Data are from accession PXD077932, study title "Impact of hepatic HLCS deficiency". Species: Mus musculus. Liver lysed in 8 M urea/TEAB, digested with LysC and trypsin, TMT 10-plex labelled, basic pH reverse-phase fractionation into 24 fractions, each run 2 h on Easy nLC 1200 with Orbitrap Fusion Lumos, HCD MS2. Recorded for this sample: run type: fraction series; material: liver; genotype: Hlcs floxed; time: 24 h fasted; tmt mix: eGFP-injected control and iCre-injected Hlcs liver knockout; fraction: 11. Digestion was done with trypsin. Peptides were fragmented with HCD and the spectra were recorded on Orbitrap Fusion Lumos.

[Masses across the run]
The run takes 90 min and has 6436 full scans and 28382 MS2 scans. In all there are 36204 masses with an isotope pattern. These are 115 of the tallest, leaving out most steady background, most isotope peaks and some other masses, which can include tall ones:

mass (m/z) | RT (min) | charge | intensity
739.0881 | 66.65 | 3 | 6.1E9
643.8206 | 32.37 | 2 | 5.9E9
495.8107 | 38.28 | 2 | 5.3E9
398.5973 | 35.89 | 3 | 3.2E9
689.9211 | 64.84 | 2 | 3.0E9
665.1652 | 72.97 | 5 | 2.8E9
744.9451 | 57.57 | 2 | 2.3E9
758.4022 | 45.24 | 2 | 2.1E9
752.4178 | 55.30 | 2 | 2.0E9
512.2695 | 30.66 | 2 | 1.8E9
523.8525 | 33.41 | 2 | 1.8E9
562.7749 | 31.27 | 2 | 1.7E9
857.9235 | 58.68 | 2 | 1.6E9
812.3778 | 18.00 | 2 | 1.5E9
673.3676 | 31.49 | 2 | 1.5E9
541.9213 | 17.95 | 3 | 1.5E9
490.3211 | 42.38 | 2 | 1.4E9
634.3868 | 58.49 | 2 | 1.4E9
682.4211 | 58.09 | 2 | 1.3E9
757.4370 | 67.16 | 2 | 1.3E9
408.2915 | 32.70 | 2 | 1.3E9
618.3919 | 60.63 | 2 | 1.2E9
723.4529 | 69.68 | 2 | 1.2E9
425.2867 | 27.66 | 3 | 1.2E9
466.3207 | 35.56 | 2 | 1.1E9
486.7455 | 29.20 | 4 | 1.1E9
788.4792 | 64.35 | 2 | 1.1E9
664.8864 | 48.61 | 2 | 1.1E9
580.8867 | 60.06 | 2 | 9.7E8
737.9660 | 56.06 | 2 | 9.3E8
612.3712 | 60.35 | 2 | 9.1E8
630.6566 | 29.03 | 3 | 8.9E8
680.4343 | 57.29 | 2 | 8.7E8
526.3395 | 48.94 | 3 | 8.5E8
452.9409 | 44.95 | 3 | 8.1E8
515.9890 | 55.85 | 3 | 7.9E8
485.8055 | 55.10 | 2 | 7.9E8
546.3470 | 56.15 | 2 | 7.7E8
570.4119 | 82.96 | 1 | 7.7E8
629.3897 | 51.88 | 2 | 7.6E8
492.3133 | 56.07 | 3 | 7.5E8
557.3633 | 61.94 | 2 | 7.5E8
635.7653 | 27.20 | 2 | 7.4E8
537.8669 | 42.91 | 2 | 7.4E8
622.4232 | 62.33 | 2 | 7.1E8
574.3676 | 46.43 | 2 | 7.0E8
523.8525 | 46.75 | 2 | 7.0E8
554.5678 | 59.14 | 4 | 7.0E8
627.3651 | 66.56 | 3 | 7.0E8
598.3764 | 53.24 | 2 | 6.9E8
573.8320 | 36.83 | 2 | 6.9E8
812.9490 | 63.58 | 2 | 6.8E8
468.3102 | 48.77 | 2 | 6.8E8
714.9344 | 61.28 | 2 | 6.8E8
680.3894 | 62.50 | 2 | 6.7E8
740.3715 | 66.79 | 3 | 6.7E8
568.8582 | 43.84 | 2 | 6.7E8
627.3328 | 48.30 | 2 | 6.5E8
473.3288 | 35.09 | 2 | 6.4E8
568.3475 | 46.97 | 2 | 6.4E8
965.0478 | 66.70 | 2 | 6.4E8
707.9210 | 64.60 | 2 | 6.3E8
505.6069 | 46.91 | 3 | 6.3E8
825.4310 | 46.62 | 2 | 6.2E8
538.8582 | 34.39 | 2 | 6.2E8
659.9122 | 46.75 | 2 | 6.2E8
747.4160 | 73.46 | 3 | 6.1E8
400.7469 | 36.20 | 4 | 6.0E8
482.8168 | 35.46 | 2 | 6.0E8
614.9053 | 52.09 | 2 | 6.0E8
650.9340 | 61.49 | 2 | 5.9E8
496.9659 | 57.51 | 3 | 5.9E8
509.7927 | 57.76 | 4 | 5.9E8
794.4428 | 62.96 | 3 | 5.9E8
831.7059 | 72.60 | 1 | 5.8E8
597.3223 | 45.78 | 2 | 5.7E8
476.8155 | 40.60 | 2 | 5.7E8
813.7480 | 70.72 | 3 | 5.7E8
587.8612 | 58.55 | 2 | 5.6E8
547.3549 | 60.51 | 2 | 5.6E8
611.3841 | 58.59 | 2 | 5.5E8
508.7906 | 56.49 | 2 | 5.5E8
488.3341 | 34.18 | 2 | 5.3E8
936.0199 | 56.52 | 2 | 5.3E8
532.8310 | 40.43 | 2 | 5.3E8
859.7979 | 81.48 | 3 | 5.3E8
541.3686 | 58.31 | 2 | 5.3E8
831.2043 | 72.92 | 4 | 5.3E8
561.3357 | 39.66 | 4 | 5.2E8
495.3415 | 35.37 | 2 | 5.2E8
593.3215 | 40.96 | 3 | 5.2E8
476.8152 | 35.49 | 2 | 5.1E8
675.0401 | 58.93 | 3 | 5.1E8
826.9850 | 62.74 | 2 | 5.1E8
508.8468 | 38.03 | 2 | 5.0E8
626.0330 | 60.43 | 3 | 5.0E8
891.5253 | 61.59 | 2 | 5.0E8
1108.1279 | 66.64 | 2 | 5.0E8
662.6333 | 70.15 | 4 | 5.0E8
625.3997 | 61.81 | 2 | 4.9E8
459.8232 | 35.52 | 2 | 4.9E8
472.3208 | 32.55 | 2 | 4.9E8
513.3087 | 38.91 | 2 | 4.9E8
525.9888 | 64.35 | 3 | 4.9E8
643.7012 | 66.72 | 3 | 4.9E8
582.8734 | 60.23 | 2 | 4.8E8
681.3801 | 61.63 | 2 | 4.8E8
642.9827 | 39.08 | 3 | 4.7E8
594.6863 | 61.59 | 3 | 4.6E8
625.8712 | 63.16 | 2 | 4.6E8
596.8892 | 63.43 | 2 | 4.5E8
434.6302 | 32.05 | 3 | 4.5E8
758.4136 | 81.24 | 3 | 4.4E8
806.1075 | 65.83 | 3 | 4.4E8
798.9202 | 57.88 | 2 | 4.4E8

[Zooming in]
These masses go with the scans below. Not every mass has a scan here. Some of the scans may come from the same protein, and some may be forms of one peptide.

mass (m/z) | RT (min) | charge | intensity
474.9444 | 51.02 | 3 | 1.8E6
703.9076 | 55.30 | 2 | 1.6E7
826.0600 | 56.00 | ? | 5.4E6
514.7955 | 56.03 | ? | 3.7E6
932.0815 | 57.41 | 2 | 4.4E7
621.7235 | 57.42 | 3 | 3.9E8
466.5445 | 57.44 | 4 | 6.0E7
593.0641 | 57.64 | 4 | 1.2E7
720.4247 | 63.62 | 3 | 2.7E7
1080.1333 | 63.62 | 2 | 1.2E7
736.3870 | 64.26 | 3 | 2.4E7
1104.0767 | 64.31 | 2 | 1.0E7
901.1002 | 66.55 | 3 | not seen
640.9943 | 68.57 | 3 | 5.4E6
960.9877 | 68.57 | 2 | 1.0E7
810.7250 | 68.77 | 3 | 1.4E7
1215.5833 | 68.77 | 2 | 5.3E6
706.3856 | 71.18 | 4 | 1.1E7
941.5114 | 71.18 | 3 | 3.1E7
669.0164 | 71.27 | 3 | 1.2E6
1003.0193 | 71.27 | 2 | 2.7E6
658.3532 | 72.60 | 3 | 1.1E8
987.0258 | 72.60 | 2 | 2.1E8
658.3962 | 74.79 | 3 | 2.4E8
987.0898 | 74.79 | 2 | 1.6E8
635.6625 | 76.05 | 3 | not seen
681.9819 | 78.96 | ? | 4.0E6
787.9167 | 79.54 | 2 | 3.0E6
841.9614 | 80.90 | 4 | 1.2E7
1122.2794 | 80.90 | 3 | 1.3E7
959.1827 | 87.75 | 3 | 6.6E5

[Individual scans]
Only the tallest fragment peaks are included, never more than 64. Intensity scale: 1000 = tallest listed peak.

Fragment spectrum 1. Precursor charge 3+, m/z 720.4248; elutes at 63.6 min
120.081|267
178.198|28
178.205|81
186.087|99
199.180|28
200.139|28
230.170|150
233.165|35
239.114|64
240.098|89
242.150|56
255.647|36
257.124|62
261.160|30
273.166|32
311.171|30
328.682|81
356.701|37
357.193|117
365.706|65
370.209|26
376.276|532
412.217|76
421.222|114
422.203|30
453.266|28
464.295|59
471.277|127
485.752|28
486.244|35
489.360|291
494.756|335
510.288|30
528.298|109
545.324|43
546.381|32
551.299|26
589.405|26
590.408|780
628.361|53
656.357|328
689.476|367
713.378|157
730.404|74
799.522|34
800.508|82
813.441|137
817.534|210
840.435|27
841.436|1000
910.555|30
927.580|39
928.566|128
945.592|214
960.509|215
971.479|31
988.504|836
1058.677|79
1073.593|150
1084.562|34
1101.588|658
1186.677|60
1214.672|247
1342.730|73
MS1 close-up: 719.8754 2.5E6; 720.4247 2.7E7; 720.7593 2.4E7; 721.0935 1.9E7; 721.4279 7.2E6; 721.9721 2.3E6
Best match: [+229.1629]-GPSGQGQFLIQQVTLK[+229.1629] (99%)
Protein: Mannosyl-oligosaccharide glucosidase (Mogs, Q80UM7)
Peak labels: b7 at 841.44, b8 at 988.50, y3 at 590.41, b9 at 1101.59, y1 at 376.28, y4 at 689.48, b5 at 656.36, y2 at 489.36, imm F at 120.08, b10 at 1214.67, a8 at 960.51, y6 at 945.59, y5 at 817.53, b6 at 713.38, a9 at 1073.59, tag ion at 230.17, a7 at 813.44, y6-NH3 at 928.57, b3 at 471.28, b4 at 528.30, int. GQ at 186.09, y5-NH3 at 800.51, y7 at 1058.68, b11 at 1342.73, int. QQ at 257.12, a10 at 1186.68, y6-H2O 2+ at 464.30, int. IQ at 242.15, a5 at 628.36, y6-H2O at 927.58, int. FL-CO at 233.17, b9-NH3 at 1084.56, y5-H2O at 799.52, b8-NH3 at 971.48, b4-H2O at 510.29, int. FL at 261.16, b3-H2O at 453.27, int. IQQ at 370.21

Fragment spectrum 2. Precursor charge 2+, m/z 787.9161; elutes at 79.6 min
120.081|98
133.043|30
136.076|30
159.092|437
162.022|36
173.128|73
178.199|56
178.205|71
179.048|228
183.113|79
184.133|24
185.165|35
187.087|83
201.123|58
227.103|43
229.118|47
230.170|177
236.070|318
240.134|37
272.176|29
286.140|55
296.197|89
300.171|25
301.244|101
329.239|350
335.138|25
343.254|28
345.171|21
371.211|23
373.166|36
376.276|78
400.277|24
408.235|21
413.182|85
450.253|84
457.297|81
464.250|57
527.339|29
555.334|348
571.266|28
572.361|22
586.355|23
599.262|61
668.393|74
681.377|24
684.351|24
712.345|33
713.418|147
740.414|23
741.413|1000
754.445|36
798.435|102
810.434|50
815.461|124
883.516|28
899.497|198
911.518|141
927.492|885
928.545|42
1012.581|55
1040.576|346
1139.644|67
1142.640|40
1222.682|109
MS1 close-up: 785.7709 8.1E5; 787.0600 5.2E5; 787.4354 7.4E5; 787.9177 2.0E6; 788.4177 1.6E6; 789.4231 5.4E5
Best match: [+229.1629]-VPEWWLVTVGC[+57.0215] (99%)
Protein: Acyl-coenzyme A synthetase ACSM1, mitochondrial (Acsm1, Q91VA0)
Peak labels: b4 at 741.41, b5 at 927.49, imm W at 159.09, b1 at 329.24, b3 at 555.33, b6 at 1040.58, y2 at 236.07, y1 at 179.05, a5 at 899.50, tag ion at 230.17, a4 at 713.42, b8-H2O at 1222.68, a1 at 301.24, int. PEW at 413.18, int. VT-H2O at 183.11, int. VT-CO at 173.13, b7 at 1139.64, int. PEWW at 599.26, int. VT at 201.12, a6 at 1012.58, int. PE at 227.10, int. WW at 373.17, int. PEWWL at 712.35, imm C(cam) at 133.04, a3 at 527.34, int. WL-CO at 272.18, y3 at 335.14, int. WL at 300.17, int. WW-CO at 345.17

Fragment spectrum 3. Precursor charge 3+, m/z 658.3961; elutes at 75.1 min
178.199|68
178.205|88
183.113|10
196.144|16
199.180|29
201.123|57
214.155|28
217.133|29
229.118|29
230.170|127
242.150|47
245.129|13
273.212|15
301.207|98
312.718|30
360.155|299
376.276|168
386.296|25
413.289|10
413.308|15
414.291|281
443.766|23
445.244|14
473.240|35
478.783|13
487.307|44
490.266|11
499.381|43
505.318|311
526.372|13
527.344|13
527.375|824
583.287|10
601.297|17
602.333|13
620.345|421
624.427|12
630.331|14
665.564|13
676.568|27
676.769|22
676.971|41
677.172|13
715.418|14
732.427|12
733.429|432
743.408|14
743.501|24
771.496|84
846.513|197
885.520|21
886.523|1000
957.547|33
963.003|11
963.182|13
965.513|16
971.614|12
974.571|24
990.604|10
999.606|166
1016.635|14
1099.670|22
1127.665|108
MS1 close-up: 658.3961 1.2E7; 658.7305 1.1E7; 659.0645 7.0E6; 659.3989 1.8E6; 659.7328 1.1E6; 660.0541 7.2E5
Best match: [+229.1629]-AILPFDLQIIDEK[+229.1629] (99%)
Protein: Acyl-coenzyme A synthetase ACSM1, mitochondrial (Acsm1, Q91VA0)
Peak labels: b6 at 886.52, b3 at 527.38, y4 at 733.43, y3 at 620.35, y2 at 505.32, int. PFD at 360.16, b2 at 414.29, y5 at 846.51, y1 at 376.28, b7 at 999.61, tag ion at 230.17, b8 at 1127.67, b1 at 301.21, b5 at 771.50, int. DL-CO at 201.12, int. LQ at 242.15, y2-H2O at 487.31, a3 at 499.38, int. LPFD at 473.24, y6-NH3 at 957.55, int. PF-CO at 217.13, int. DL at 229.12, int. LQ-CO at 214.16, a2 at 386.30, a5 at 743.50, y6 at 974.57, a8 at 1099.67, int. PFDLQ at 601.30, a1 at 273.21, y4-H2O at 715.42, int. PF at 245.13, y6-H2O 2+ at 478.78, y3-H2O at 602.33, b4 at 624.43, a7 at 971.61

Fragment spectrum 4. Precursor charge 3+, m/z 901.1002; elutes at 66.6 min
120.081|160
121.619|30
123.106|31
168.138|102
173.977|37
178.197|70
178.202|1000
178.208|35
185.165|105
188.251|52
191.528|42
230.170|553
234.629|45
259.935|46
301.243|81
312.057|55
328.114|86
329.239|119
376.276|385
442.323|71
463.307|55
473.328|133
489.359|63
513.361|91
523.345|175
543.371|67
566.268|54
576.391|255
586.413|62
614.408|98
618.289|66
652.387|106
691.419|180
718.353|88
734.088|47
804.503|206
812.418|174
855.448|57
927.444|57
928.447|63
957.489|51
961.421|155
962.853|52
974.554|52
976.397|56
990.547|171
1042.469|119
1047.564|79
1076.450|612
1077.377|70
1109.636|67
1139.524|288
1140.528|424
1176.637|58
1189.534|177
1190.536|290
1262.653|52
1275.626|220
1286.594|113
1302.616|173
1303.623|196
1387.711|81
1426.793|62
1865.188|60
Best match: DRTSGTVEDDLIIFPDDC[+57.0215]EFK[+229.1629] (99%)
Protein: Proteasomal ubiquitin receptor ADRM1 (Adrm1, Q9JKV1)
Peak labels: b10 at 1076.45, tag ion at 230.17, y1 at 376.28, y7 at 1139.52, b12 iso1 at 1303.62, b11 at 1189.53, y2 at 523.35, y4 at 812.42, b12 at 1302.62, imm F at 120.08, b9 at 961.42, y6 at 1042.47, y8 at 1286.59, y3 at 652.39, int. PDD at 328.11, b6 at 618.29, y13 2+ at 928.45, y5 at 927.44

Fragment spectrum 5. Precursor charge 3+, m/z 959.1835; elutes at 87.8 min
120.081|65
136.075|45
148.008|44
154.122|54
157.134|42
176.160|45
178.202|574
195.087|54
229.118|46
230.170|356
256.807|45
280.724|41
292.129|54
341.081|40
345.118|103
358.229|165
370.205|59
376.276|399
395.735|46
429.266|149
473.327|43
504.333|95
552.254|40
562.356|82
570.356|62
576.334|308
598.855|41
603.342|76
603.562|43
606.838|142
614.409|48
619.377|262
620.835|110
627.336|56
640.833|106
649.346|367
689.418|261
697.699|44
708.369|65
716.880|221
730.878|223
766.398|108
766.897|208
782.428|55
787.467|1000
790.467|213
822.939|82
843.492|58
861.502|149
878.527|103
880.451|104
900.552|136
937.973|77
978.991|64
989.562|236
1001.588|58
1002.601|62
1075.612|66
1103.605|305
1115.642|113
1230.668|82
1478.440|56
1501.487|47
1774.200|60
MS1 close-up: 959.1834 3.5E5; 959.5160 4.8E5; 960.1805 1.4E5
Best match: unidentified

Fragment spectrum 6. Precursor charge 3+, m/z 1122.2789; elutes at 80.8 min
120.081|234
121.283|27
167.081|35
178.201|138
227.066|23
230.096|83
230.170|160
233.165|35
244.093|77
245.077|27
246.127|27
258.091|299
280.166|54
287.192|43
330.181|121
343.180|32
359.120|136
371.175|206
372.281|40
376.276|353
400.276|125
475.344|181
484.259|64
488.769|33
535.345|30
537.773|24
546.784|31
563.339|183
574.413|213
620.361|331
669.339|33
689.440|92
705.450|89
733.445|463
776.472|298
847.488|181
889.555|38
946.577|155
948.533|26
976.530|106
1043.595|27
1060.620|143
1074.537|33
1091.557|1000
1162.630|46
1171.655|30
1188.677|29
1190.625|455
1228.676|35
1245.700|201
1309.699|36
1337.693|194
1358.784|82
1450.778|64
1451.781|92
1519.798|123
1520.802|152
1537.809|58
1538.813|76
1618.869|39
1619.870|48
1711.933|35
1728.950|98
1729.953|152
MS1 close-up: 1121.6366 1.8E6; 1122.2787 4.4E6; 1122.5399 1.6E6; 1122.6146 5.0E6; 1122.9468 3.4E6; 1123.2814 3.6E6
Best match: [+229.1629]-GLYGINEDVFLSVPC[+57.0215]ILGQNGISDVVK[+229.1629] (99%)
Protein: L-lactate dehydrogenase A chain (Ldha, P06151)
Peak labels: b8 at 1091.56, b5 at 733.45, b9 at 1190.63, y1 at 376.28, b4 at 620.36, int. PC[+57.0215] at 258.09, y5 at 776.47, imm F at 120.08, y3 at 574.41, int. PC[+57.0215]I at 371.18, y10 at 1245.70, b10 at 1337.69, b3 at 563.34, b6 at 847.49, y2 at 475.34, tag ion at 230.17, y7 at 946.58, y14 iso1 at 1729.95, b12-H2O iso1 at 1520.80, y8 at 1060.62, int. NED at 359.12, b2 at 400.28, b12-H2O at 1519.80, b7 at 976.53, y14 at 1728.95, y4 at 689.44, b11 iso1 at 1451.78, a5 at 705.45, int. PC[+57.0215]-CO at 230.10, y11 at 1358.78, int. NE at 244.09, b12 iso1 at 1538.81, int. PC[+57.0215]IL at 484.26, b11 at 1450.78, b12 at 1537.81, b13-H2O iso1 at 1619.87, a9 at 1162.63, b1 at 287.19, a2 at 372.28, b13-H2O at 1618.87, y6 at 889.56, a10 at 1309.70, y10-NH3 at 1228.68, y14-NH3 at 1711.93, b8-NH3 at 1074.54, int. PC[+57.0215]ILGQ at 669.34, y9-NH3 at 1171.66, a3 at 535.35, y9 at 1188.68, int. ED at 245.08, y8-NH3 at 1043.60, a7 at 948.53, int. ED-H2O at 227.07

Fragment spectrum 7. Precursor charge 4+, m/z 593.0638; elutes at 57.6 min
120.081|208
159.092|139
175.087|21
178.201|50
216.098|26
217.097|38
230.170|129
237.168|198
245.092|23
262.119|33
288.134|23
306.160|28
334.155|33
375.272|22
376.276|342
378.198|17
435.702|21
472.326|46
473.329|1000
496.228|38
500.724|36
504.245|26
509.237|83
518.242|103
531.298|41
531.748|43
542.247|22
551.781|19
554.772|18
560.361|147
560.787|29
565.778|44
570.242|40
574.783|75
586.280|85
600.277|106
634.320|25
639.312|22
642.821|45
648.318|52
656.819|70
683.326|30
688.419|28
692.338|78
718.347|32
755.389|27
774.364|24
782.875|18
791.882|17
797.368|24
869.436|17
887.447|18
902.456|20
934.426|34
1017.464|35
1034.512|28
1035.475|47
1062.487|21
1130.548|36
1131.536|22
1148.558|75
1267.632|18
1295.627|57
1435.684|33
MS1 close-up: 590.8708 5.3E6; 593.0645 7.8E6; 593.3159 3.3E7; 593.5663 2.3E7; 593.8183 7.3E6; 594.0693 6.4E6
Best match: FNGGGHINHTIFWTNLSPK[+229.1629] (99%)
Protein: Superoxide dismutase [Mn], mitochondrial (Sod2, P09671)
Peak labels: y2 at 473.33, y1 at 376.28, imm F at 120.08, y2 2+ at 237.17, y3 at 560.36, imm W at 159.09, tag ion at 230.17, b10 2+ at 518.24, b10-H2O 2+ at 509.24, b11 at 1148.56, b11 2+ at 574.78, b12 at 1295.63, b12 2+ at 648.32, b10 at 1035.48, b11-H2O 2+ at 565.78, b6 at 570.24, b11-H2O at 1130.55, b10-H2O at 1017.46, b9 at 934.43, b2 at 262.12, int. FW at 334.16, b7 at 683.33, int. FW-CO at 306.16, int. TN at 216.10, b8 at 797.37, b2-NH3 at 245.09, int. WT at 288.13, a6 at 542.25, b11-NH3 at 1131.54, b12-H2O 2+ at 639.31, a12 at 1267.63, b14-H2O 2+ at 782.88, b14 2+ at 791.88

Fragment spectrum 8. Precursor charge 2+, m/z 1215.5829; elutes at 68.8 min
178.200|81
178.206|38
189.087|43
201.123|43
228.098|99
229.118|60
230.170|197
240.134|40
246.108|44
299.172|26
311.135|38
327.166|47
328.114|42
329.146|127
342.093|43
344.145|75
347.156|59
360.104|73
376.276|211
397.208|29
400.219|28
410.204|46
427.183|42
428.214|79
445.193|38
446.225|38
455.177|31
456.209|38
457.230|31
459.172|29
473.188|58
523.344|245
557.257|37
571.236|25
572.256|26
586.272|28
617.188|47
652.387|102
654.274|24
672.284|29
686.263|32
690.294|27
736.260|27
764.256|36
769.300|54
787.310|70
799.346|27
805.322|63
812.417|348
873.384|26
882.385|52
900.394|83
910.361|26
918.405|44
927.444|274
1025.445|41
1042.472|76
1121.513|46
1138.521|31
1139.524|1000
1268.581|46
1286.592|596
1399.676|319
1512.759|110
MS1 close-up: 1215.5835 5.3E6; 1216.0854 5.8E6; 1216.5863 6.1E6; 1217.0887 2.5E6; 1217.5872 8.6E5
Relative to scan 4, this peptide measures about 271.13 Da lighter. The peaks in common include that scan's y1, y2, y3, y4, y5, y6, y7 and y8. Moved by the same mass: that scan's b6 to 347.16 (b4 here), b9 to 690.29 (b7 here), b10 to 805.32 (b8 here), b11 to 918.41 (b9 here).
Best match: TSGTVEDDLIIFPDDC[+57.0215]EFK[+229.1629] (99%)
Protein: Proteasomal ubiquitin receptor ADRM1 (Adrm1, Q9JKV1)
Peak labels: y7 at 1139.52, y8 at 1286.59, y4 at 812.42, y9 at 1399.68, y5 at 927.44, y2 at 523.34, y1 at 376.28, tag ion at 230.17, b4-H2O at 329.15, y10 at 1512.76, y3 at 652.39, b3-H2O at 228.10, b9-H2O at 900.39, b5-H2O at 428.21, y6 at 1042.47, int. VED at 344.15, int. EDD at 360.10, b8-H2O at 787.31, b8 at 805.32, int. VE at 229.12, b4 at 347.16, int. EDDL at 473.19, int. PDDC[+57.0215]E at 617.19, y7-H2O at 1121.51, y8-H2O at 1268.58, b9 at 918.41, b3 at 246.11, int. EDD-H2O at 342.09, int. TV at 201.12, b2 at 189.09, int. PDD at 328.11, y6-NH3 at 1025.45, b5 at 446.23, int. TVED at 445.19, b6-H2O at 557.26, int. PDDC[+57.0215]EF at 764.26, int. DDLI at 457.23, int. VEDD at 459.17, b7-H2O at 672.28, b7 at 690.29

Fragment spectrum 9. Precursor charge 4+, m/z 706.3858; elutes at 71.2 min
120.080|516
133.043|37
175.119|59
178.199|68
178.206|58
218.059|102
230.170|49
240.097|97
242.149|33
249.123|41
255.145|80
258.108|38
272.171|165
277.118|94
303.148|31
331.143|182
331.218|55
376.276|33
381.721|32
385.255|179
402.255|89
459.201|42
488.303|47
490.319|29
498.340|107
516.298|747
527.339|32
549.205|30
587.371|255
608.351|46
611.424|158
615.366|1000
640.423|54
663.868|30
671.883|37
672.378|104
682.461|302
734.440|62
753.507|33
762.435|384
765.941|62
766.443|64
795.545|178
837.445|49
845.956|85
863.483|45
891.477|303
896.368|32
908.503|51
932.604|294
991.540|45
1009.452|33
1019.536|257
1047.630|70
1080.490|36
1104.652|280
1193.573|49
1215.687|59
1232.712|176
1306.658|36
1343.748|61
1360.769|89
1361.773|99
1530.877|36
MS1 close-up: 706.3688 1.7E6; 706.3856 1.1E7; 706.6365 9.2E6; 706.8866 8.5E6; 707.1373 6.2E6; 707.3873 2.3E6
Best match: [+229.1629]-TANVFEQIC[+57.0215]GLQQGDHLALILPR (99%)
Protein: Acyl-coenzyme A synthetase ACSM1, mitochondrial (Acsm1, Q91VA0)
Peak labels: b4 at 615.37, b3 at 516.30, imm F at 120.08, b5 at 762.44, b6 at 891.48, y6 at 682.46, y8 at 932.60, y10 at 1104.65, b7 at 1019.54, a4 at 587.37, int. IC[+57.0215]G at 331.14, y3 at 385.26, y7 at 795.55, y11 at 1232.71, y2 at 272.17, y5 at 611.42, y4 at 498.34, y12-NH3 2+ at 672.38, int. C[+57.0215]G at 218.06, y12 iso1 at 1361.77, int. EQ-H2O at 240.10, int. FE at 277.12, y12 at 1360.77, b2 at 402.26, y15 2+ at 845.96, y2-NH3 at 255.15, y9 at 1047.63, y14 2+ iso1 at 766.44, y14 2+ at 765.94, a5 at 734.44, y12-NH3 at 1343.75, y1 at 175.12, y11-NH3 at 1215.69, b1 at 331.22, tag ion at 230.17, y15-NH3 2+ at 837.45, a3 at 488.30, y11-NH3 2+ at 608.35, a6 at 863.48, a7 at 991.54, int. QIC[+57.0215]G at 459.20, int. FE-CO at 249.12, int. EQ at 258.11, y12-H2O 2+ at 671.88, imm C(cam) at 133.04, y14 at 1530.88, int. QI at 242.15

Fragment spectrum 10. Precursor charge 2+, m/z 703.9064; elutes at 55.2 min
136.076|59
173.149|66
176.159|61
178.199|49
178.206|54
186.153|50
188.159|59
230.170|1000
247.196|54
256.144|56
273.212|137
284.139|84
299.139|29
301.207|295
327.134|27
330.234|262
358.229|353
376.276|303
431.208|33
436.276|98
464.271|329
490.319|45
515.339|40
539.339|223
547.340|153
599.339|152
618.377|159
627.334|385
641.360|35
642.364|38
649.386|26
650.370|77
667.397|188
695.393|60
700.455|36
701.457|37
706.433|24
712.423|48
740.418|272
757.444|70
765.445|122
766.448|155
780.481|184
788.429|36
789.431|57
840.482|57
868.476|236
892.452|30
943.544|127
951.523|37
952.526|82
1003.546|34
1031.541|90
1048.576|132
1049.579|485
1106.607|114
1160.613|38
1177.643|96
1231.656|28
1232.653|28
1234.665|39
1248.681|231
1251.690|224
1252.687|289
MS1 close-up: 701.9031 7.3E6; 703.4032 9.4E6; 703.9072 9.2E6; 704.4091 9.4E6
Best match: [+229.1629]-AYYLQYK[+229.1629] (99%)
Protein: Superoxide dismutase [Mn], mitochondrial (Sod2, P09671)
Peak labels: tag ion at 230.17, b3 at 627.33, b2 at 464.27, y1 at 376.28, b1 at 301.21, b4 at 740.42, b5 at 868.48, y2 at 539.34, y3 at 667.40, y4 at 780.48, a3 at 599.34, a1 at 273.21, y5 at 943.54, y6 at 1106.61, a2 at 436.28, b6 at 1031.54, y3-NH3 at 650.37, precursor-NH3 2+ at 695.39, imm Y at 136.08, a5 at 840.48, a4 at 712.42, a6 at 1003.55, y3-H2O at 649.39

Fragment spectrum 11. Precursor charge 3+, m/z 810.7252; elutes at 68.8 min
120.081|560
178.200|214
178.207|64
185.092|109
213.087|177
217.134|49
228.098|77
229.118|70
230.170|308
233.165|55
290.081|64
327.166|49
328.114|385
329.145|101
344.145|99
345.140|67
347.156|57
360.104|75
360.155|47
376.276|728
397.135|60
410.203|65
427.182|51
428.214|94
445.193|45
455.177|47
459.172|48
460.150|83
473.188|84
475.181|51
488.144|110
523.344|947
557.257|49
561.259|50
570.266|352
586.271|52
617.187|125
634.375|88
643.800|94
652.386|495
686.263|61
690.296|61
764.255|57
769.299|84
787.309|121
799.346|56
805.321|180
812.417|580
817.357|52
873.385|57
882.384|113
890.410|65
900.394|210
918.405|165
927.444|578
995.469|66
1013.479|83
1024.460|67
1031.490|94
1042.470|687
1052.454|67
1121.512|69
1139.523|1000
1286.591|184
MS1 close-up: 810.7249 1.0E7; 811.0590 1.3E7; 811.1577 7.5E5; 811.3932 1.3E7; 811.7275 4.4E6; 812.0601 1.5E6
Same neutral mass as scan 8, in a different charge state and at about the same time. Shared peaks include that scan's y1, y2, y3, y4, y5, y6, y7 and y8.
Best match: TSGTVEDDLIIFPDDC[+57.0215]EFK[+229.1629] (99%)
Protein: Proteasomal ubiquitin receptor ADRM1 (Adrm1, Q9JKV1)
Peak labels: y7 at 1139.52, y2 at 523.34, y1 at 376.28, y6 at 1042.47, y4 at 812.42, y5 at 927.44, imm F at 120.08, y3 at 652.39, int. PDD at 328.11, y7 2+ at 570.27, tag ion at 230.17, b9-H2O at 900.39, y8 at 1286.59, b8 at 805.32, int. PD at 213.09, b9 at 918.41, int. PDDC[+57.0215]E at 617.19, b8-H2O at 787.31, int. PDDC[+57.0215] at 488.14, int. PD-CO at 185.09, b4-H2O at 329.15, int. VED at 344.15, b10 at 1031.49, y8 2+ at 643.80, b5-H2O at 428.21, y3-H2O at 634.38, int. EDDL at 473.19, b10-H2O at 1013.48, b3-H2O at 228.10, int. EDD at 360.10, int. VE at 229.12, y7-H2O at 1121.51, y6-H2O at 1024.46, a9 at 890.41, int. C[+57.0215]E at 290.08, b7 at 690.30, b4 at 347.16, int. PDDC[+57.0215]EF at 764.26, int. FPDD at 475.18, y7-H2O 2+ at 561.26, b6-H2O at 557.26, int. VEDD at 459.17, int. FPD at 360.16, int. TVED at 445.19

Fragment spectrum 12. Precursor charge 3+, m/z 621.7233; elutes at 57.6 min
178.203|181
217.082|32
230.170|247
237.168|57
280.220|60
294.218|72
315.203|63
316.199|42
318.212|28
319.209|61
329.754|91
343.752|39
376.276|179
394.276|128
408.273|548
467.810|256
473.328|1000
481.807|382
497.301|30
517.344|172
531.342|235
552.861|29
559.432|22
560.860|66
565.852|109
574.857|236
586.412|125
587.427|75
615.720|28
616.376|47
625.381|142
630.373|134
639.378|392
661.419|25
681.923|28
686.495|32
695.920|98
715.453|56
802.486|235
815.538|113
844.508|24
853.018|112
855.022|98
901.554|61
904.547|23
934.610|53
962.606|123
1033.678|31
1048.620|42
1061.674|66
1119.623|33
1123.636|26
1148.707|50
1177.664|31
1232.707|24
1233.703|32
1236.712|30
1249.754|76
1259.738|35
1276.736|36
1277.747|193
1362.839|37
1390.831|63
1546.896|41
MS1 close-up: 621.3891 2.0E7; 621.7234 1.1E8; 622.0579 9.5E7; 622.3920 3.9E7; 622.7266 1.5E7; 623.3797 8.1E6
Best match: [+229.1629]-K[+229.1629]VEFVSELPK[+229.1629] (99%)
Protein: Acyl-coenzyme A synthetase ACSM1, mitochondrial (Acsm1, Q91VA0)
Peak labels: y2 at 473.33, b3 2+ at 408.27, b7 2+ at 639.38, b4 2+ at 481.81, tag ion at 230.17, b6 2+ at 574.86, y5 at 802.49, b5 2+ at 531.34, b7 at 1277.75, y1 at 376.28, b7-H2O 2+ at 630.37, y3 at 586.41, b4 at 962.61, b3 at 815.54, b6-H2O 2+ at 565.85, b8 2+ at 695.92, a7 at 1249.75, b1 at 587.43, b1 2+ at 294.22, b5 at 1061.67, b8 at 1390.83, y6 at 901.55, y2 2+ at 237.17, y4 at 715.45, a4 at 934.61, b6 at 1148.71, y7 at 1048.62, b2 2+ at 343.75, a8 at 1362.84, y9 at 1276.74, b7-H2O at 1259.74, int. SE at 217.08, b2 at 686.50, y8 at 1177.66, a5 at 1033.68, precursor-H2O 3+ at 615.72, a1 at 559.43

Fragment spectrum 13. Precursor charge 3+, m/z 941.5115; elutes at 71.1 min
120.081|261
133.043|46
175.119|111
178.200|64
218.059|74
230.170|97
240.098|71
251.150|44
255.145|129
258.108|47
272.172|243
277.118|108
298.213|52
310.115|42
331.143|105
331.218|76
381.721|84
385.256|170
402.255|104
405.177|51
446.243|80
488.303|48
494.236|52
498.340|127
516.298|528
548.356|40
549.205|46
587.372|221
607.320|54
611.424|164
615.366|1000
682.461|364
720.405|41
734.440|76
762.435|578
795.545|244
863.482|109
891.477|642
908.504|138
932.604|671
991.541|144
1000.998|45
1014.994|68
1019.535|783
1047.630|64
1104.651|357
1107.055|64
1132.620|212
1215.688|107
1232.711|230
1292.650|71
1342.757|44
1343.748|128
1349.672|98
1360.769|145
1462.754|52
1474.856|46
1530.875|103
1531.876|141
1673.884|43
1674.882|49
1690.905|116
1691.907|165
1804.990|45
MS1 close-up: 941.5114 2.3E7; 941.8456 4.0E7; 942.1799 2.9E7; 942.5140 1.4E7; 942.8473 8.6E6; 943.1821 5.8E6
Same neutral mass as scan 9, in a different charge state and at about the same time. Shared peaks include that scan's y6, y7, y8, y9, y10, y11, y12 and y14.
Best match: [+229.1629]-TANVFEQIC[+57.0215]GLQQGDHLALILPR (99%)
Protein: Acyl-coenzyme A synthetase ACSM1, mitochondrial (Acsm1, Q91VA0)
Peak labels: b4 at 615.37, b7 at 1019.54, y8 at 932.60, b6 at 891.48, b5 at 762.44, b3 at 516.30, y6 at 682.46, y10 at 1104.65, imm F at 120.08, y7 at 795.55, y2 at 272.17, y11 at 1232.71, a4 at 587.37, b8 at 1132.62, y3 at 385.26, y15 iso1 at 1691.91, y5 at 611.42, y12 at 1360.77, a7 at 991.54, y14 iso1 at 1531.88, y2-NH3 at 255.15, y12-NH3 at 1343.75, y4 at 498.34, y15 at 1690.91, y1 at 175.12, a6 at 863.48, int. FE at 277.12, y11-NH3 at 1215.69, int. IC[+57.0215]G at 331.14, b2 at 402.26, y14 at 1530.88, b10 at 1349.67, tag ion at 230.17, b1 at 331.22, a5 at 734.44, int. C[+57.0215]G at 218.06, b9 at 1292.65, int. EQ-H2O at 240.10, y9 at 1047.63, int. LAL at 298.21, b11 at 1462.75, int. FEQ at 405.18, y15-NH3 iso1 at 1674.88, a3 at 488.30, int. EQ at 258.11, imm C(cam) at 133.04, int. HL at 251.15, y12-H2O at 1342.76, y15-NH3 at 1673.88, int. GDH at 310.12

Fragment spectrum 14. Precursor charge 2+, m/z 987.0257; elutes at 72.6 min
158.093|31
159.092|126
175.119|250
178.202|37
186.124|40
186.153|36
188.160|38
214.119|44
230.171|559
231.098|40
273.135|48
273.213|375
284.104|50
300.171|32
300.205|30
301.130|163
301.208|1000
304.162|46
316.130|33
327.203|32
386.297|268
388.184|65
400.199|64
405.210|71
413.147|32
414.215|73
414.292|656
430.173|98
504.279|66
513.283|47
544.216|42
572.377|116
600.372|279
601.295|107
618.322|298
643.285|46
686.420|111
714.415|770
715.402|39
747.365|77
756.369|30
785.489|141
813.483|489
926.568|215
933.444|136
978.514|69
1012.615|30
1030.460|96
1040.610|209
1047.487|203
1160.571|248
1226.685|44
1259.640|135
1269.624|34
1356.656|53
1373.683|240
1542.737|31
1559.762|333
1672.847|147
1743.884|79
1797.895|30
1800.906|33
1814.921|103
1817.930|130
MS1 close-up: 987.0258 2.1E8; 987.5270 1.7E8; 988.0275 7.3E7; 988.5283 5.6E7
Best match: [+229.1629]-AIWNVINWENVTER (99%)
Protein: Superoxide dismutase [Mn], mitochondrial (Sod2, P09671)
Peak labels: b1 at 301.21, b4 at 714.42, b2 at 414.29, tag ion at 230.17, b5 at 813.48, a1 at 273.21, y12 at 1559.76, y5 at 618.32, b3 at 600.37, a2 at 386.30, y1 at 175.12, y9 at 1160.57, y11 at 1373.68, b6 at 926.57, b7 at 1040.61, y8 at 1047.49, int. WN at 301.13, y13 at 1672.85, a5 at 785.49, y7 at 933.44, y10 at 1259.64, imm W at 159.09, a3 at 572.38, a4 at 686.42, y5-NH3 at 601.30, int. NWE at 430.17, y8-NH3 at 1030.46, y6 at 747.37, int. IWN at 414.22, y3 at 405.21, precursor-NH3 2+ at 978.51, y4 at 504.28, y3-NH3 at 388.18, int. WNV at 400.20, y11-NH3 at 1356.66, int. WN-CO at 273.14, int. IWNV at 513.28, y2 at 304.16, b8 at 1226.69, int. NV at 214.12, int. NWEN at 544.22, int. TE at 231.10, int. NV-CO at 186.12, int. WE at 316.13, int. NVI at 327.20, int. IW at 300.17, y12-NH3 at 1542.74, y1-NH3 at 158.09, a7 at 1012.62

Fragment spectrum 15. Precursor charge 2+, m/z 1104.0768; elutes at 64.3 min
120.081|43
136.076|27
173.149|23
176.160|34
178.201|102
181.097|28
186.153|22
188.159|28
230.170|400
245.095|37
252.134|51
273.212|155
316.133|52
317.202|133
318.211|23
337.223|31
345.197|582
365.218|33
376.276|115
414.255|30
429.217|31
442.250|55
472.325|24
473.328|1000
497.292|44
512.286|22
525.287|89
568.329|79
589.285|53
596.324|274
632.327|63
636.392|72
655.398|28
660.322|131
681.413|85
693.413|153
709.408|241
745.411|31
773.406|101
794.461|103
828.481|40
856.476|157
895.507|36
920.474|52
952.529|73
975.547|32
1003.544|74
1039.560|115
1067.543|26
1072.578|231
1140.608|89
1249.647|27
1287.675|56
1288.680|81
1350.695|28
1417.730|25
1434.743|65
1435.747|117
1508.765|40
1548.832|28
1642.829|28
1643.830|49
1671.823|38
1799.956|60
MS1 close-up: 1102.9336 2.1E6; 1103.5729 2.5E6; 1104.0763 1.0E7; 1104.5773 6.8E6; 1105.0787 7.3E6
Best match: [+229.1629]-DPM[+15.9949]AIFFTSGTTGYPK[+229.1629] (99%)
Protein: Acyl-coenzyme A synthetase ACSM1, mitochondrial (Acsm1, Q91VA0)
Peak labels: y2 at 473.33, b1 at 345.20, tag ion at 230.17, b4-CH4SO at 596.32, b5-CH4SO at 709.41, b6-CH4SO at 856.48, y4 at 693.41, a1 at 317.20, b4 at 660.32, y1 at 376.28, y8 at 1039.56, y5 at 794.46, b5 at 773.41, y9 at 1140.61, b3-CH4SO at 525.29, y10 iso1 at 1288.68, b7-CH4SO at 1003.54, y7 at 952.53, y3 at 636.39, y11 at 1434.74, a4 at 632.33, y10 at 1287.68, b2 at 442.25, b3 at 589.29, int. PM[+15.9949]A at 316.13, b6 at 920.47, imm F at 120.08, int. PM[+15.9949] at 245.10, y6 at 895.51, int. PM[+15.9949]AI at 429.22, a5 at 745.41, a2 at 414.26, imm Y at 136.08, b7 at 1067.54, y11-NH3 at 1417.73

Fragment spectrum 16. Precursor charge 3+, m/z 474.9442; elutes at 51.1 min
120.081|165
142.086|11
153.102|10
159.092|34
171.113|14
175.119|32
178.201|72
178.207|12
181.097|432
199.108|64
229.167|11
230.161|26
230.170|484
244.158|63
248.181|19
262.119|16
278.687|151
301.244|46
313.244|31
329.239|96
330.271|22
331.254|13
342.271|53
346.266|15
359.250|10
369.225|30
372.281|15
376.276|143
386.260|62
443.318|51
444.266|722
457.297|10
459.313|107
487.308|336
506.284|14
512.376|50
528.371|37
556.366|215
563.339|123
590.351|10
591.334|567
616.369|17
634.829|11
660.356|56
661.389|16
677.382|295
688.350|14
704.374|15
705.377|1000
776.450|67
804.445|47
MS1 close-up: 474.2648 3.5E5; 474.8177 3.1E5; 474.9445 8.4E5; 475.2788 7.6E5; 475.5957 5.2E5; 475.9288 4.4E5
Best match: no confident match

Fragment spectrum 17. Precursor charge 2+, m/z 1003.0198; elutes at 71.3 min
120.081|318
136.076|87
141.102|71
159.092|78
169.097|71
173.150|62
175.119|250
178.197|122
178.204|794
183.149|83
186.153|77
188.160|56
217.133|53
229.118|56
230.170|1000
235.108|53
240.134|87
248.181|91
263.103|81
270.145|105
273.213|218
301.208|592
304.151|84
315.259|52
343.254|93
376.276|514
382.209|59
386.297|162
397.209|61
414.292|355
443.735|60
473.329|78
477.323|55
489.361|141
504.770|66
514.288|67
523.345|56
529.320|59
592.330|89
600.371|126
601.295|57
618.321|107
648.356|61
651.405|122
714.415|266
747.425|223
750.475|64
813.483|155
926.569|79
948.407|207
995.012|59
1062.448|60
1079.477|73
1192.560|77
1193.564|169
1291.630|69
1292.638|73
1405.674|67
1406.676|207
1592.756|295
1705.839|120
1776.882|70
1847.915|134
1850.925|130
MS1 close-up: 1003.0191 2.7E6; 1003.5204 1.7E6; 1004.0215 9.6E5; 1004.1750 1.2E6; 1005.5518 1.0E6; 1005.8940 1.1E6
Relative to scan 14, the neutral mass is about 31.99 Da heavier. Shared peaks include scan 14's b1, b2, b3, b4, b5, b6, y1 and y5. Moved by the same mass: that scan's y8 to 1079.48, y9 to 1192.56, y10 to 1291.63, y11 to 1405.67.
Best match: [+229.1629]-AIWNVINW[+31.9898]ENVTER (85%) / other (15%)
Protein: Superoxide dismutase [Mn], mitochondrial (Sod2, P09671)
Peak labels: tag ion at 230.17, b1 at 301.21, b2 at 414.29, b4 at 714.42, y1 at 175.12, a1 at 273.21, y7-NH3 at 948.41, a2 at 386.30, b5 at 813.48, b3 at 600.37, y5 at 618.32, b6 at 926.57, imm W at 159.09, y9 at 1192.56, y10 iso1 at 1292.64, y8 at 1079.48, y10 at 1291.63, y11 at 1405.67, y8-NH3 at 1062.45, y5-NH3 at 601.30

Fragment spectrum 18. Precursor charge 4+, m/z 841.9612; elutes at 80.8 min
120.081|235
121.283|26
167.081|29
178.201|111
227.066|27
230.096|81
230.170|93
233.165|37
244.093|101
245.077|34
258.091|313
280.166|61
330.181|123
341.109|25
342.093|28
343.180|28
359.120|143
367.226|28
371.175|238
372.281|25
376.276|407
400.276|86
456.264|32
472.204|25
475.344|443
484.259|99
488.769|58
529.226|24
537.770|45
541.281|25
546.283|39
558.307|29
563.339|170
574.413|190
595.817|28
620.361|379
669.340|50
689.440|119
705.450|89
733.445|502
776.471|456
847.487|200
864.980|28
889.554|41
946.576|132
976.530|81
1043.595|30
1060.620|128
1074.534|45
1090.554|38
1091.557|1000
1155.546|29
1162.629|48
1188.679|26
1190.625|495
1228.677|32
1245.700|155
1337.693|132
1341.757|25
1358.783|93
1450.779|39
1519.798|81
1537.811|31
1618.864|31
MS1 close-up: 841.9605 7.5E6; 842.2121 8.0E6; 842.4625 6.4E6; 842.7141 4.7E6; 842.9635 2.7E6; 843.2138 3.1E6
The same neutral mass as scan 6, in a different charge state and at about the same time. Recurring here: that scan's y4, y5, y6, y7, y8, y9, y10 and y11.
Best match: [+229.1629]-GLYGINEDVFLSVPC[+57.0215]ILGQNGISDVVK[+229.1629] (99%)
Protein: L-lactate dehydrogenase A chain (Ldha, P06151)
Peak labels: b8 at 1091.56, b5 at 733.45, b9 at 1190.63, y5 at 776.47, y2 at 475.34, y1 at 376.28, b4 at 620.36, int. PC[+57.0215] at 258.09, int. PC[+57.0215]I at 371.18, imm F at 120.08, b6 at 847.49, y3 at 574.41, b3 at 563.34, y10 at 1245.70, int. NED at 359.12, b10 at 1337.69, y7 at 946.58, y8 at 1060.62, y4 at 689.44, int. NE at 244.09, int. PC[+57.0215]IL at 484.26, tag ion at 230.17, y11 at 1358.78, a5 at 705.45, b2 at 400.28, b12-H2O at 1519.80, b7 at 976.53, int. PC[+57.0215]-CO at 230.10, int. PC[+57.0215]ILGQ at 669.34, a9 at 1162.63, b8-NH3 at 1074.53, y6 at 889.55, b11 at 1450.78, int. ED at 245.08, y10-NH3 at 1228.68, b13-H2O at 1618.86, b12 at 1537.81, y8-NH3 at 1043.60, y14 2+ at 864.98, int. ED-H2O at 227.07, y9 at 1188.68, y11-NH3 at 1341.76, int. PC[+57.0215]ILG at 541.28, int. NED-H2O at 341.11, a2 at 372.28, int. INED at 472.20

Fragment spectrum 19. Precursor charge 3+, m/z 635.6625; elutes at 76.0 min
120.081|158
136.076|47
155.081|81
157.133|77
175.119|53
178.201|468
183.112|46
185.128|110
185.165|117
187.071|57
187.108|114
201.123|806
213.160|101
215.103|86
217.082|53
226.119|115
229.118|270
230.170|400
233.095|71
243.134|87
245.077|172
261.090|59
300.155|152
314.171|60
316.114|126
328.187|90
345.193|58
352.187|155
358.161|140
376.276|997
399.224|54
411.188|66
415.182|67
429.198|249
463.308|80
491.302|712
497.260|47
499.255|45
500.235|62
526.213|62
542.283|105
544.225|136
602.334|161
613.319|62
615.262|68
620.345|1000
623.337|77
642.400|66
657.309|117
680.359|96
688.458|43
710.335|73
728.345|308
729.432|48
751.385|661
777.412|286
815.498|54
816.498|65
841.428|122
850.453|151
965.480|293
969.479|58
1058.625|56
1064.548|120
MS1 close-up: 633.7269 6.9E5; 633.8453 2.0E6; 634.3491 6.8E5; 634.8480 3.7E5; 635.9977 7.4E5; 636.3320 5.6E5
Best match: DLADELALVDVMEDK[+229.1629] (99%)
Protein: L-lactate dehydrogenase A chain (Ldha, P06151)
Peak labels: y3 at 620.35, y1 at 376.28, a2 at 201.12, y2 at 491.30, y4 at 751.39, tag ion at 230.17, b7 at 728.35, y6 at 965.48, b2 at 229.12, int. LADE at 429.20, int. DE at 245.08, y3-H2O at 602.33, b3 at 300.16, y5 at 850.45, int. DEL at 358.16, b5 at 544.23, int. ADE at 316.11, b8 at 841.43, y7 at 1064.55, b6 at 657.31, int. LV-CO at 185.17, int. VD-CO at 187.11, int. LA at 185.13, int. LV at 213.16, int. LVD at 328.19, int. EL at 243.13, int. VD at 215.10, int. LA-CO at 157.13, b7-H2O at 710.34, int. ME-CO at 233.10, b4 at 415.18, b5-H2O at 526.21, int. ELA at 314.17, int. ME at 261.09, int. AD at 187.07, int. ALVD at 399.22, int. DE-CO at 217.08

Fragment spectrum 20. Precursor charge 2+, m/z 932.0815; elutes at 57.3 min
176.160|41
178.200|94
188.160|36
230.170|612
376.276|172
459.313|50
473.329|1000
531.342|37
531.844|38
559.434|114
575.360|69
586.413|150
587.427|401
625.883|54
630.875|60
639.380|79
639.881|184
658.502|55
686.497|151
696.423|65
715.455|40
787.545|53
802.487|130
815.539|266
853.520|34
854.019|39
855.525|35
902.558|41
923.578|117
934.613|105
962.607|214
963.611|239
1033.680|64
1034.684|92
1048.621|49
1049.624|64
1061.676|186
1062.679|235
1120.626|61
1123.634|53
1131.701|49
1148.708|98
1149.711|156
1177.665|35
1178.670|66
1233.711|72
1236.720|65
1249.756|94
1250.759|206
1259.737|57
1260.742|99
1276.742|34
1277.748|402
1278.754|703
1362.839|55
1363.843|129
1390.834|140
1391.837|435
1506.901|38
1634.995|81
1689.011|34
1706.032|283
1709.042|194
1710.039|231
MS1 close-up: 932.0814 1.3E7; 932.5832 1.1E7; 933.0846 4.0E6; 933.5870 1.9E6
The same neutral mass as scan 12, in a different charge state and at about the same time. Shared peaks include that scan's y1, y2, y3, y4, y5, y7, y8 and y9.
Best match: [+229.1629]-K[+229.1629]VEFVSELPK[+229.1629] (99%)
Protein: Acyl-coenzyme A synthetase ACSM1, mitochondrial (Acsm1, Q91VA0)
Peak labels: y2 at 473.33, tag ion at 230.17, b7 at 1277.75, b1 at 587.43, b3 at 815.54, b4 iso1 at 963.61, b5 iso1 at 1062.68, b4 at 962.61, b5 at 1061.68, y1 at 376.28, b2 at 686.50, y3 at 586.41, b8 at 1390.83, y5 at 802.49, a1 at 559.43, a4 at 934.61, b6 at 1148.71, a7 at 1249.76, b7 2+ at 639.38, y7 iso1 at 1049.62, a5 at 1033.68, b7-H2O at 1259.74, a2 at 658.50, a8 at 1362.84, a3 at 787.55, y7 at 1048.62, y4 at 715.46, b5 2+ iso1 at 531.84, b5 2+ at 531.34, y8 at 1177.67, y9 at 1276.74

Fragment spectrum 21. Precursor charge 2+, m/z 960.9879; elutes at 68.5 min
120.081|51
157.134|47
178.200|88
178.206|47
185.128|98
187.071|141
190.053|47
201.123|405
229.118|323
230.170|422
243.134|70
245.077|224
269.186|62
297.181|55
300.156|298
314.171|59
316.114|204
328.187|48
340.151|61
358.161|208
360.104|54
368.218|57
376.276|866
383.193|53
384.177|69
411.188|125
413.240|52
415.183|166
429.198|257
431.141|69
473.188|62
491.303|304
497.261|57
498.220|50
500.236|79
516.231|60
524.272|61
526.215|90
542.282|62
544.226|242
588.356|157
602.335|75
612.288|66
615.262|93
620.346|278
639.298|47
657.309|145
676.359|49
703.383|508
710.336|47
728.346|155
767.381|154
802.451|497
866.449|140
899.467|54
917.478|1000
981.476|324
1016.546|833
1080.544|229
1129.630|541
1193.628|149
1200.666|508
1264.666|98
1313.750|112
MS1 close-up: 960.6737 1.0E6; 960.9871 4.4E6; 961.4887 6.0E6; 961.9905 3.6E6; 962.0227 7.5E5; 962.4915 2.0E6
Relative to scan 19, the neutral mass is about 16.00 Da heavier. Shared peaks include that scan's b3, b4, b5, b6, b7, y1, y2 and y3. Shifted by that mass: scan 19's y4 to 767.38, y5 to 866.45, y6 to 981.48, y7 to 1080.54.
Best match: DLADELALVDVM[+15.9949]EDK[+229.1629] (99%)
Protein: L-lactate dehydrogenase A chain (Ldha, P06151)
Peak labels: y6-CH4SO at 917.48, y1 at 376.28, y7-CH4SO at 1016.55, y8-CH4SO at 1129.63, y9-CH4SO at 1200.67, y4-CH4SO at 703.38, y5-CH4SO at 802.45, tag ion at 230.17, a2 at 201.12, y6 at 981.48, b2 at 229.12, y2 at 491.30, b3 at 300.16, y3 at 620.35, int. LADE at 429.20, b5 at 544.23, y7 at 1080.54, int. DEL at 358.16, int. ADE at 316.11, b4 at 415.18, b7 at 728.35, y4 at 767.38, y8 at 1193.63, b6 at 657.31, y5 at 866.45, y10-CH4SO at 1313.75, y9 at 1264.67, b5-H2O at 526.22, y3-H2O at 602.34, int. DEL-H2O at 340.15, a5 at 516.23, int. ELA at 314.17, int. LVD at 328.19, b7-H2O at 710.34, b6-H2O at 639.30

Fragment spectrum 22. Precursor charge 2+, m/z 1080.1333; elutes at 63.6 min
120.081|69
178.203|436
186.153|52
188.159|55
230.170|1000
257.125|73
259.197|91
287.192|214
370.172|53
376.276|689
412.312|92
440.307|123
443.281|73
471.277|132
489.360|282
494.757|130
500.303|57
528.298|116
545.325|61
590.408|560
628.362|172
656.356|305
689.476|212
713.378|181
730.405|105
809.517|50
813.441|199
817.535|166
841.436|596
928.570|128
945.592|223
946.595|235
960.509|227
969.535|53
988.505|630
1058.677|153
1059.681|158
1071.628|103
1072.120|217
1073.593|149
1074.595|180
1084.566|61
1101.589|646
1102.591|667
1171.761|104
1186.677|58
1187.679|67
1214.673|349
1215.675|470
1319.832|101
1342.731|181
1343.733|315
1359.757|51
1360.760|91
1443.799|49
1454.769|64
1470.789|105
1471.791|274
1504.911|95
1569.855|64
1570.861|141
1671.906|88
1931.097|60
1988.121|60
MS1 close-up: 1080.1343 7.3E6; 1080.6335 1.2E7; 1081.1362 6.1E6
The same neutral mass as scan 1, in a different charge state and at about the same time. Shared peaks include that scan's b11, y1, y2, y3, y4, y5, y6 and y7.
Best match: [+229.1629]-GPSGQGQFLIQQVTLK[+229.1629] (99%)
Protein: Mannosyl-oligosaccharide glucosidase (Mogs, Q80UM7)
Peak labels: tag ion at 230.17, y1 at 376.28, b9 iso1 at 1102.59, b9 at 1101.59, b8 at 988.51, b7 at 841.44, y3 at 590.41, b10 iso1 at 1215.68, b10 at 1214.67, b5 at 656.36, y2 at 489.36, y6 iso1 at 946.60, a8 at 960.51, y6 at 945.59, precursor-NH3 2+ iso1 at 1072.12, b1 at 287.19, y4 at 689.48, a7 at 813.44, b11 at 1342.73, b6 at 713.38, a9 iso1 at 1074.60, a5 at 628.36, y5 at 817.54, y7 iso1 at 1059.68, y7 at 1058.68, a9 at 1073.59, b3 at 471.28, y6-NH3 at 928.57, b4 at 528.30, b12 at 1470.79, y8 at 1171.76, precursor-NH3 2+ at 1071.63, a1 at 259.20, int. QQ at 257.13, a3 at 443.28, imm F at 120.08, a10 iso1 at 1187.68, b13 at 1569.86, b9-NH3 at 1084.57, a10 at 1186.68, a4 at 500.30, int. PSGQ at 370.17

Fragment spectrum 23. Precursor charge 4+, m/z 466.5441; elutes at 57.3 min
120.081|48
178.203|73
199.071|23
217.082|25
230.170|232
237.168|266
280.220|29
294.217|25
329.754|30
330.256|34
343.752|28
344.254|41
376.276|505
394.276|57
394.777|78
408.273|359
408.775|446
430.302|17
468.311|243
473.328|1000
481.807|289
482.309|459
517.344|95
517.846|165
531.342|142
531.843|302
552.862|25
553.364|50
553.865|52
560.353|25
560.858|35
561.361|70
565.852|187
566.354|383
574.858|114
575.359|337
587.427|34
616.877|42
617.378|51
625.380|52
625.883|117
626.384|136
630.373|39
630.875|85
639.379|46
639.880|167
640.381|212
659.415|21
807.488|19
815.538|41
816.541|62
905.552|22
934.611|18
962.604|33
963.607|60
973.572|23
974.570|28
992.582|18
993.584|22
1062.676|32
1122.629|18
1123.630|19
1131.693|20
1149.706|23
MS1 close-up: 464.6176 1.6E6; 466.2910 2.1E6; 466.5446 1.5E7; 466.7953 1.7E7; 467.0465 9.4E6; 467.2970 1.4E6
Same neutral mass as scan 12, in a different charge state and at about the same time. The peaks in common include that scan's b4, b4 2+, b5 2+, b6 2+, b7 2+, y1, y2 and y2 2+.
Best match: [+229.1629]-K[+229.1629]VEFVSELPK[+229.1629] (99%)
Protein: Acyl-coenzyme A synthetase ACSM1, mitochondrial (Acsm1, Q91VA0)
Peak labels: y2 at 473.33, y1 at 376.28, b3 2+ at 408.27, b4 2+ at 481.81, y2 2+ at 237.17, tag ion at 230.17, b6-H2O 2+ at 565.85, b5 2+ at 531.34, b6 2+ at 574.86, imm F at 120.08, b7 2+ at 639.38, b3 at 815.54, b7-H2O 2+ at 630.37, b1 at 587.43, b4 at 962.60, b2 2+ at 343.75, int. SE at 217.08, b1 2+ at 294.22, int. SE-H2O at 199.07, a4 at 934.61

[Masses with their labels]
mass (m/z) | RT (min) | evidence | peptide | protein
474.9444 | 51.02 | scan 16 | not assigned | -
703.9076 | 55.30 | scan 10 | [+229.1629]-AYYLQYK[+229.1629] | Sod2
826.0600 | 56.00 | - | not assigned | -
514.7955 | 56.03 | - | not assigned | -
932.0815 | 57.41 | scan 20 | [+229.1629]-K[+229.1629]VEFVSELPK[+229.1629] | Acsm1
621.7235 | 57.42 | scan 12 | [+229.1629]-K[+229.1629]VEFVSELPK[+229.1629] | Acsm1
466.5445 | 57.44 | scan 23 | [+229.1629]-K[+229.1629]VEFVSELPK[+229.1629] | Acsm1
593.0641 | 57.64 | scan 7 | FNGGGHINHTIFWTNLSPK[+229.1629] | Sod2
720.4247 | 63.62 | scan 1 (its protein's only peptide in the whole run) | [+229.1629]-GPSGQGQFLIQQVTLK[+229.1629] | Mogs (rests on one peptide)
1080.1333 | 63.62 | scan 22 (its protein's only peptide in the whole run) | [+229.1629]-GPSGQGQFLIQQVTLK[+229.1629] | Mogs (rests on one peptide)
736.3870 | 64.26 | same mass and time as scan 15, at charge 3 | [+229.1629]-DPM[+15.9949]AIFFTSGTTGYPK[+229.1629] | Acsm1
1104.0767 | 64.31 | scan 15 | [+229.1629]-DPM[+15.9949]AIFFTSGTTGYPK[+229.1629] | Acsm1
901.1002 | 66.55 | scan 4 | DRTSGTVEDDLIIFPDDC[+57.0215]EFK[+229.1629] | Adrm1
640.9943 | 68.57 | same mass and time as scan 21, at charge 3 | DLADELALVDVM[+15.9949]EDK[+229.1629] | Ldha
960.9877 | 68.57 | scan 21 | DLADELALVDVM[+15.9949]EDK[+229.1629] | Ldha
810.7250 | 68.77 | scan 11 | TSGTVEDDLIIFPDDC[+57.0215]EFK[+229.1629] | Adrm1
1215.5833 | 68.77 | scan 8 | TSGTVEDDLIIFPDDC[+57.0215]EFK[+229.1629] | Adrm1
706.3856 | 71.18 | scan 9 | [+229.1629]-TANVFEQIC[+57.0215]GLQQGDHLALILPR | Acsm1
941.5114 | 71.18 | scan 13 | [+229.1629]-TANVFEQIC[+57.0215]GLQQGDHLALILPR | Acsm1
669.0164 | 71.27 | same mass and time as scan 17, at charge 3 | [+229.1629]-AIWNVINW[+31.9898]ENVTER | Sod2
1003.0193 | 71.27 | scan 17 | [+229.1629]-AIWNVINW[+31.9898]ENVTER | Sod2
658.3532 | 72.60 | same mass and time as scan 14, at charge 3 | [+229.1629]-AIWNVINWENVTER | Sod2
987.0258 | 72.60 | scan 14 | [+229.1629]-AIWNVINWENVTER | Sod2
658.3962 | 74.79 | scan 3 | [+229.1629]-AILPFDLQIIDEK[+229.1629] | Acsm1
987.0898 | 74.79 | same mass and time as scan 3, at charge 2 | [+229.1629]-AILPFDLQIIDEK[+229.1629] | Acsm1
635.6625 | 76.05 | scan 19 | DLADELALVDVMEDK[+229.1629] | Ldha
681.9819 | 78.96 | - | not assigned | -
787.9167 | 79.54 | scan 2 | [+229.1629]-VPEWWLVTVGC[+57.0215] | Acsm1
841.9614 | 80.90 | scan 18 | [+229.1629]-GLYGINEDVFLSVPC[+57.0215]ILGQNGISDVVK[+229.1629] | Ldha
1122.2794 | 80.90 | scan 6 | [+229.1629]-GLYGINEDVFLSVPC[+57.0215]ILGQNGISDVVK[+229.1629] | Ldha
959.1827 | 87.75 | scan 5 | not assigned | -

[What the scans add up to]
- Scans 2, 3, 9, 12, 13, 15, 20 and 23: 5 peptides of Acyl-coenzyme A synthetase ACSM1, mitochondrial (Acsm1, Q91VA0). These scans cover residues 94-127, 215-230, 388-400 and 545-554 of its 573 residues.
- Scans 4, 8 and 11: 2 peptides of Proteasomal ubiquitin receptor ADRM1 (Adrm1, Q9JKV1). These scans cover residues 63-83 of its 407 residues.
- Scans 6, 18, 19 and 21: 2 peptides of L-lactate dehydrogenase A chain (Ldha, P06151). These scans cover residues 43-57 and 279-305 of its 332 residues.
- Scans 7, 10, 14 and 17: 3 peptides of Superoxide dismutase [Mn], mitochondrial (Sod2, P09671). These scans cover residues 90-108, 188-194 and 203-216 of its 222 residues.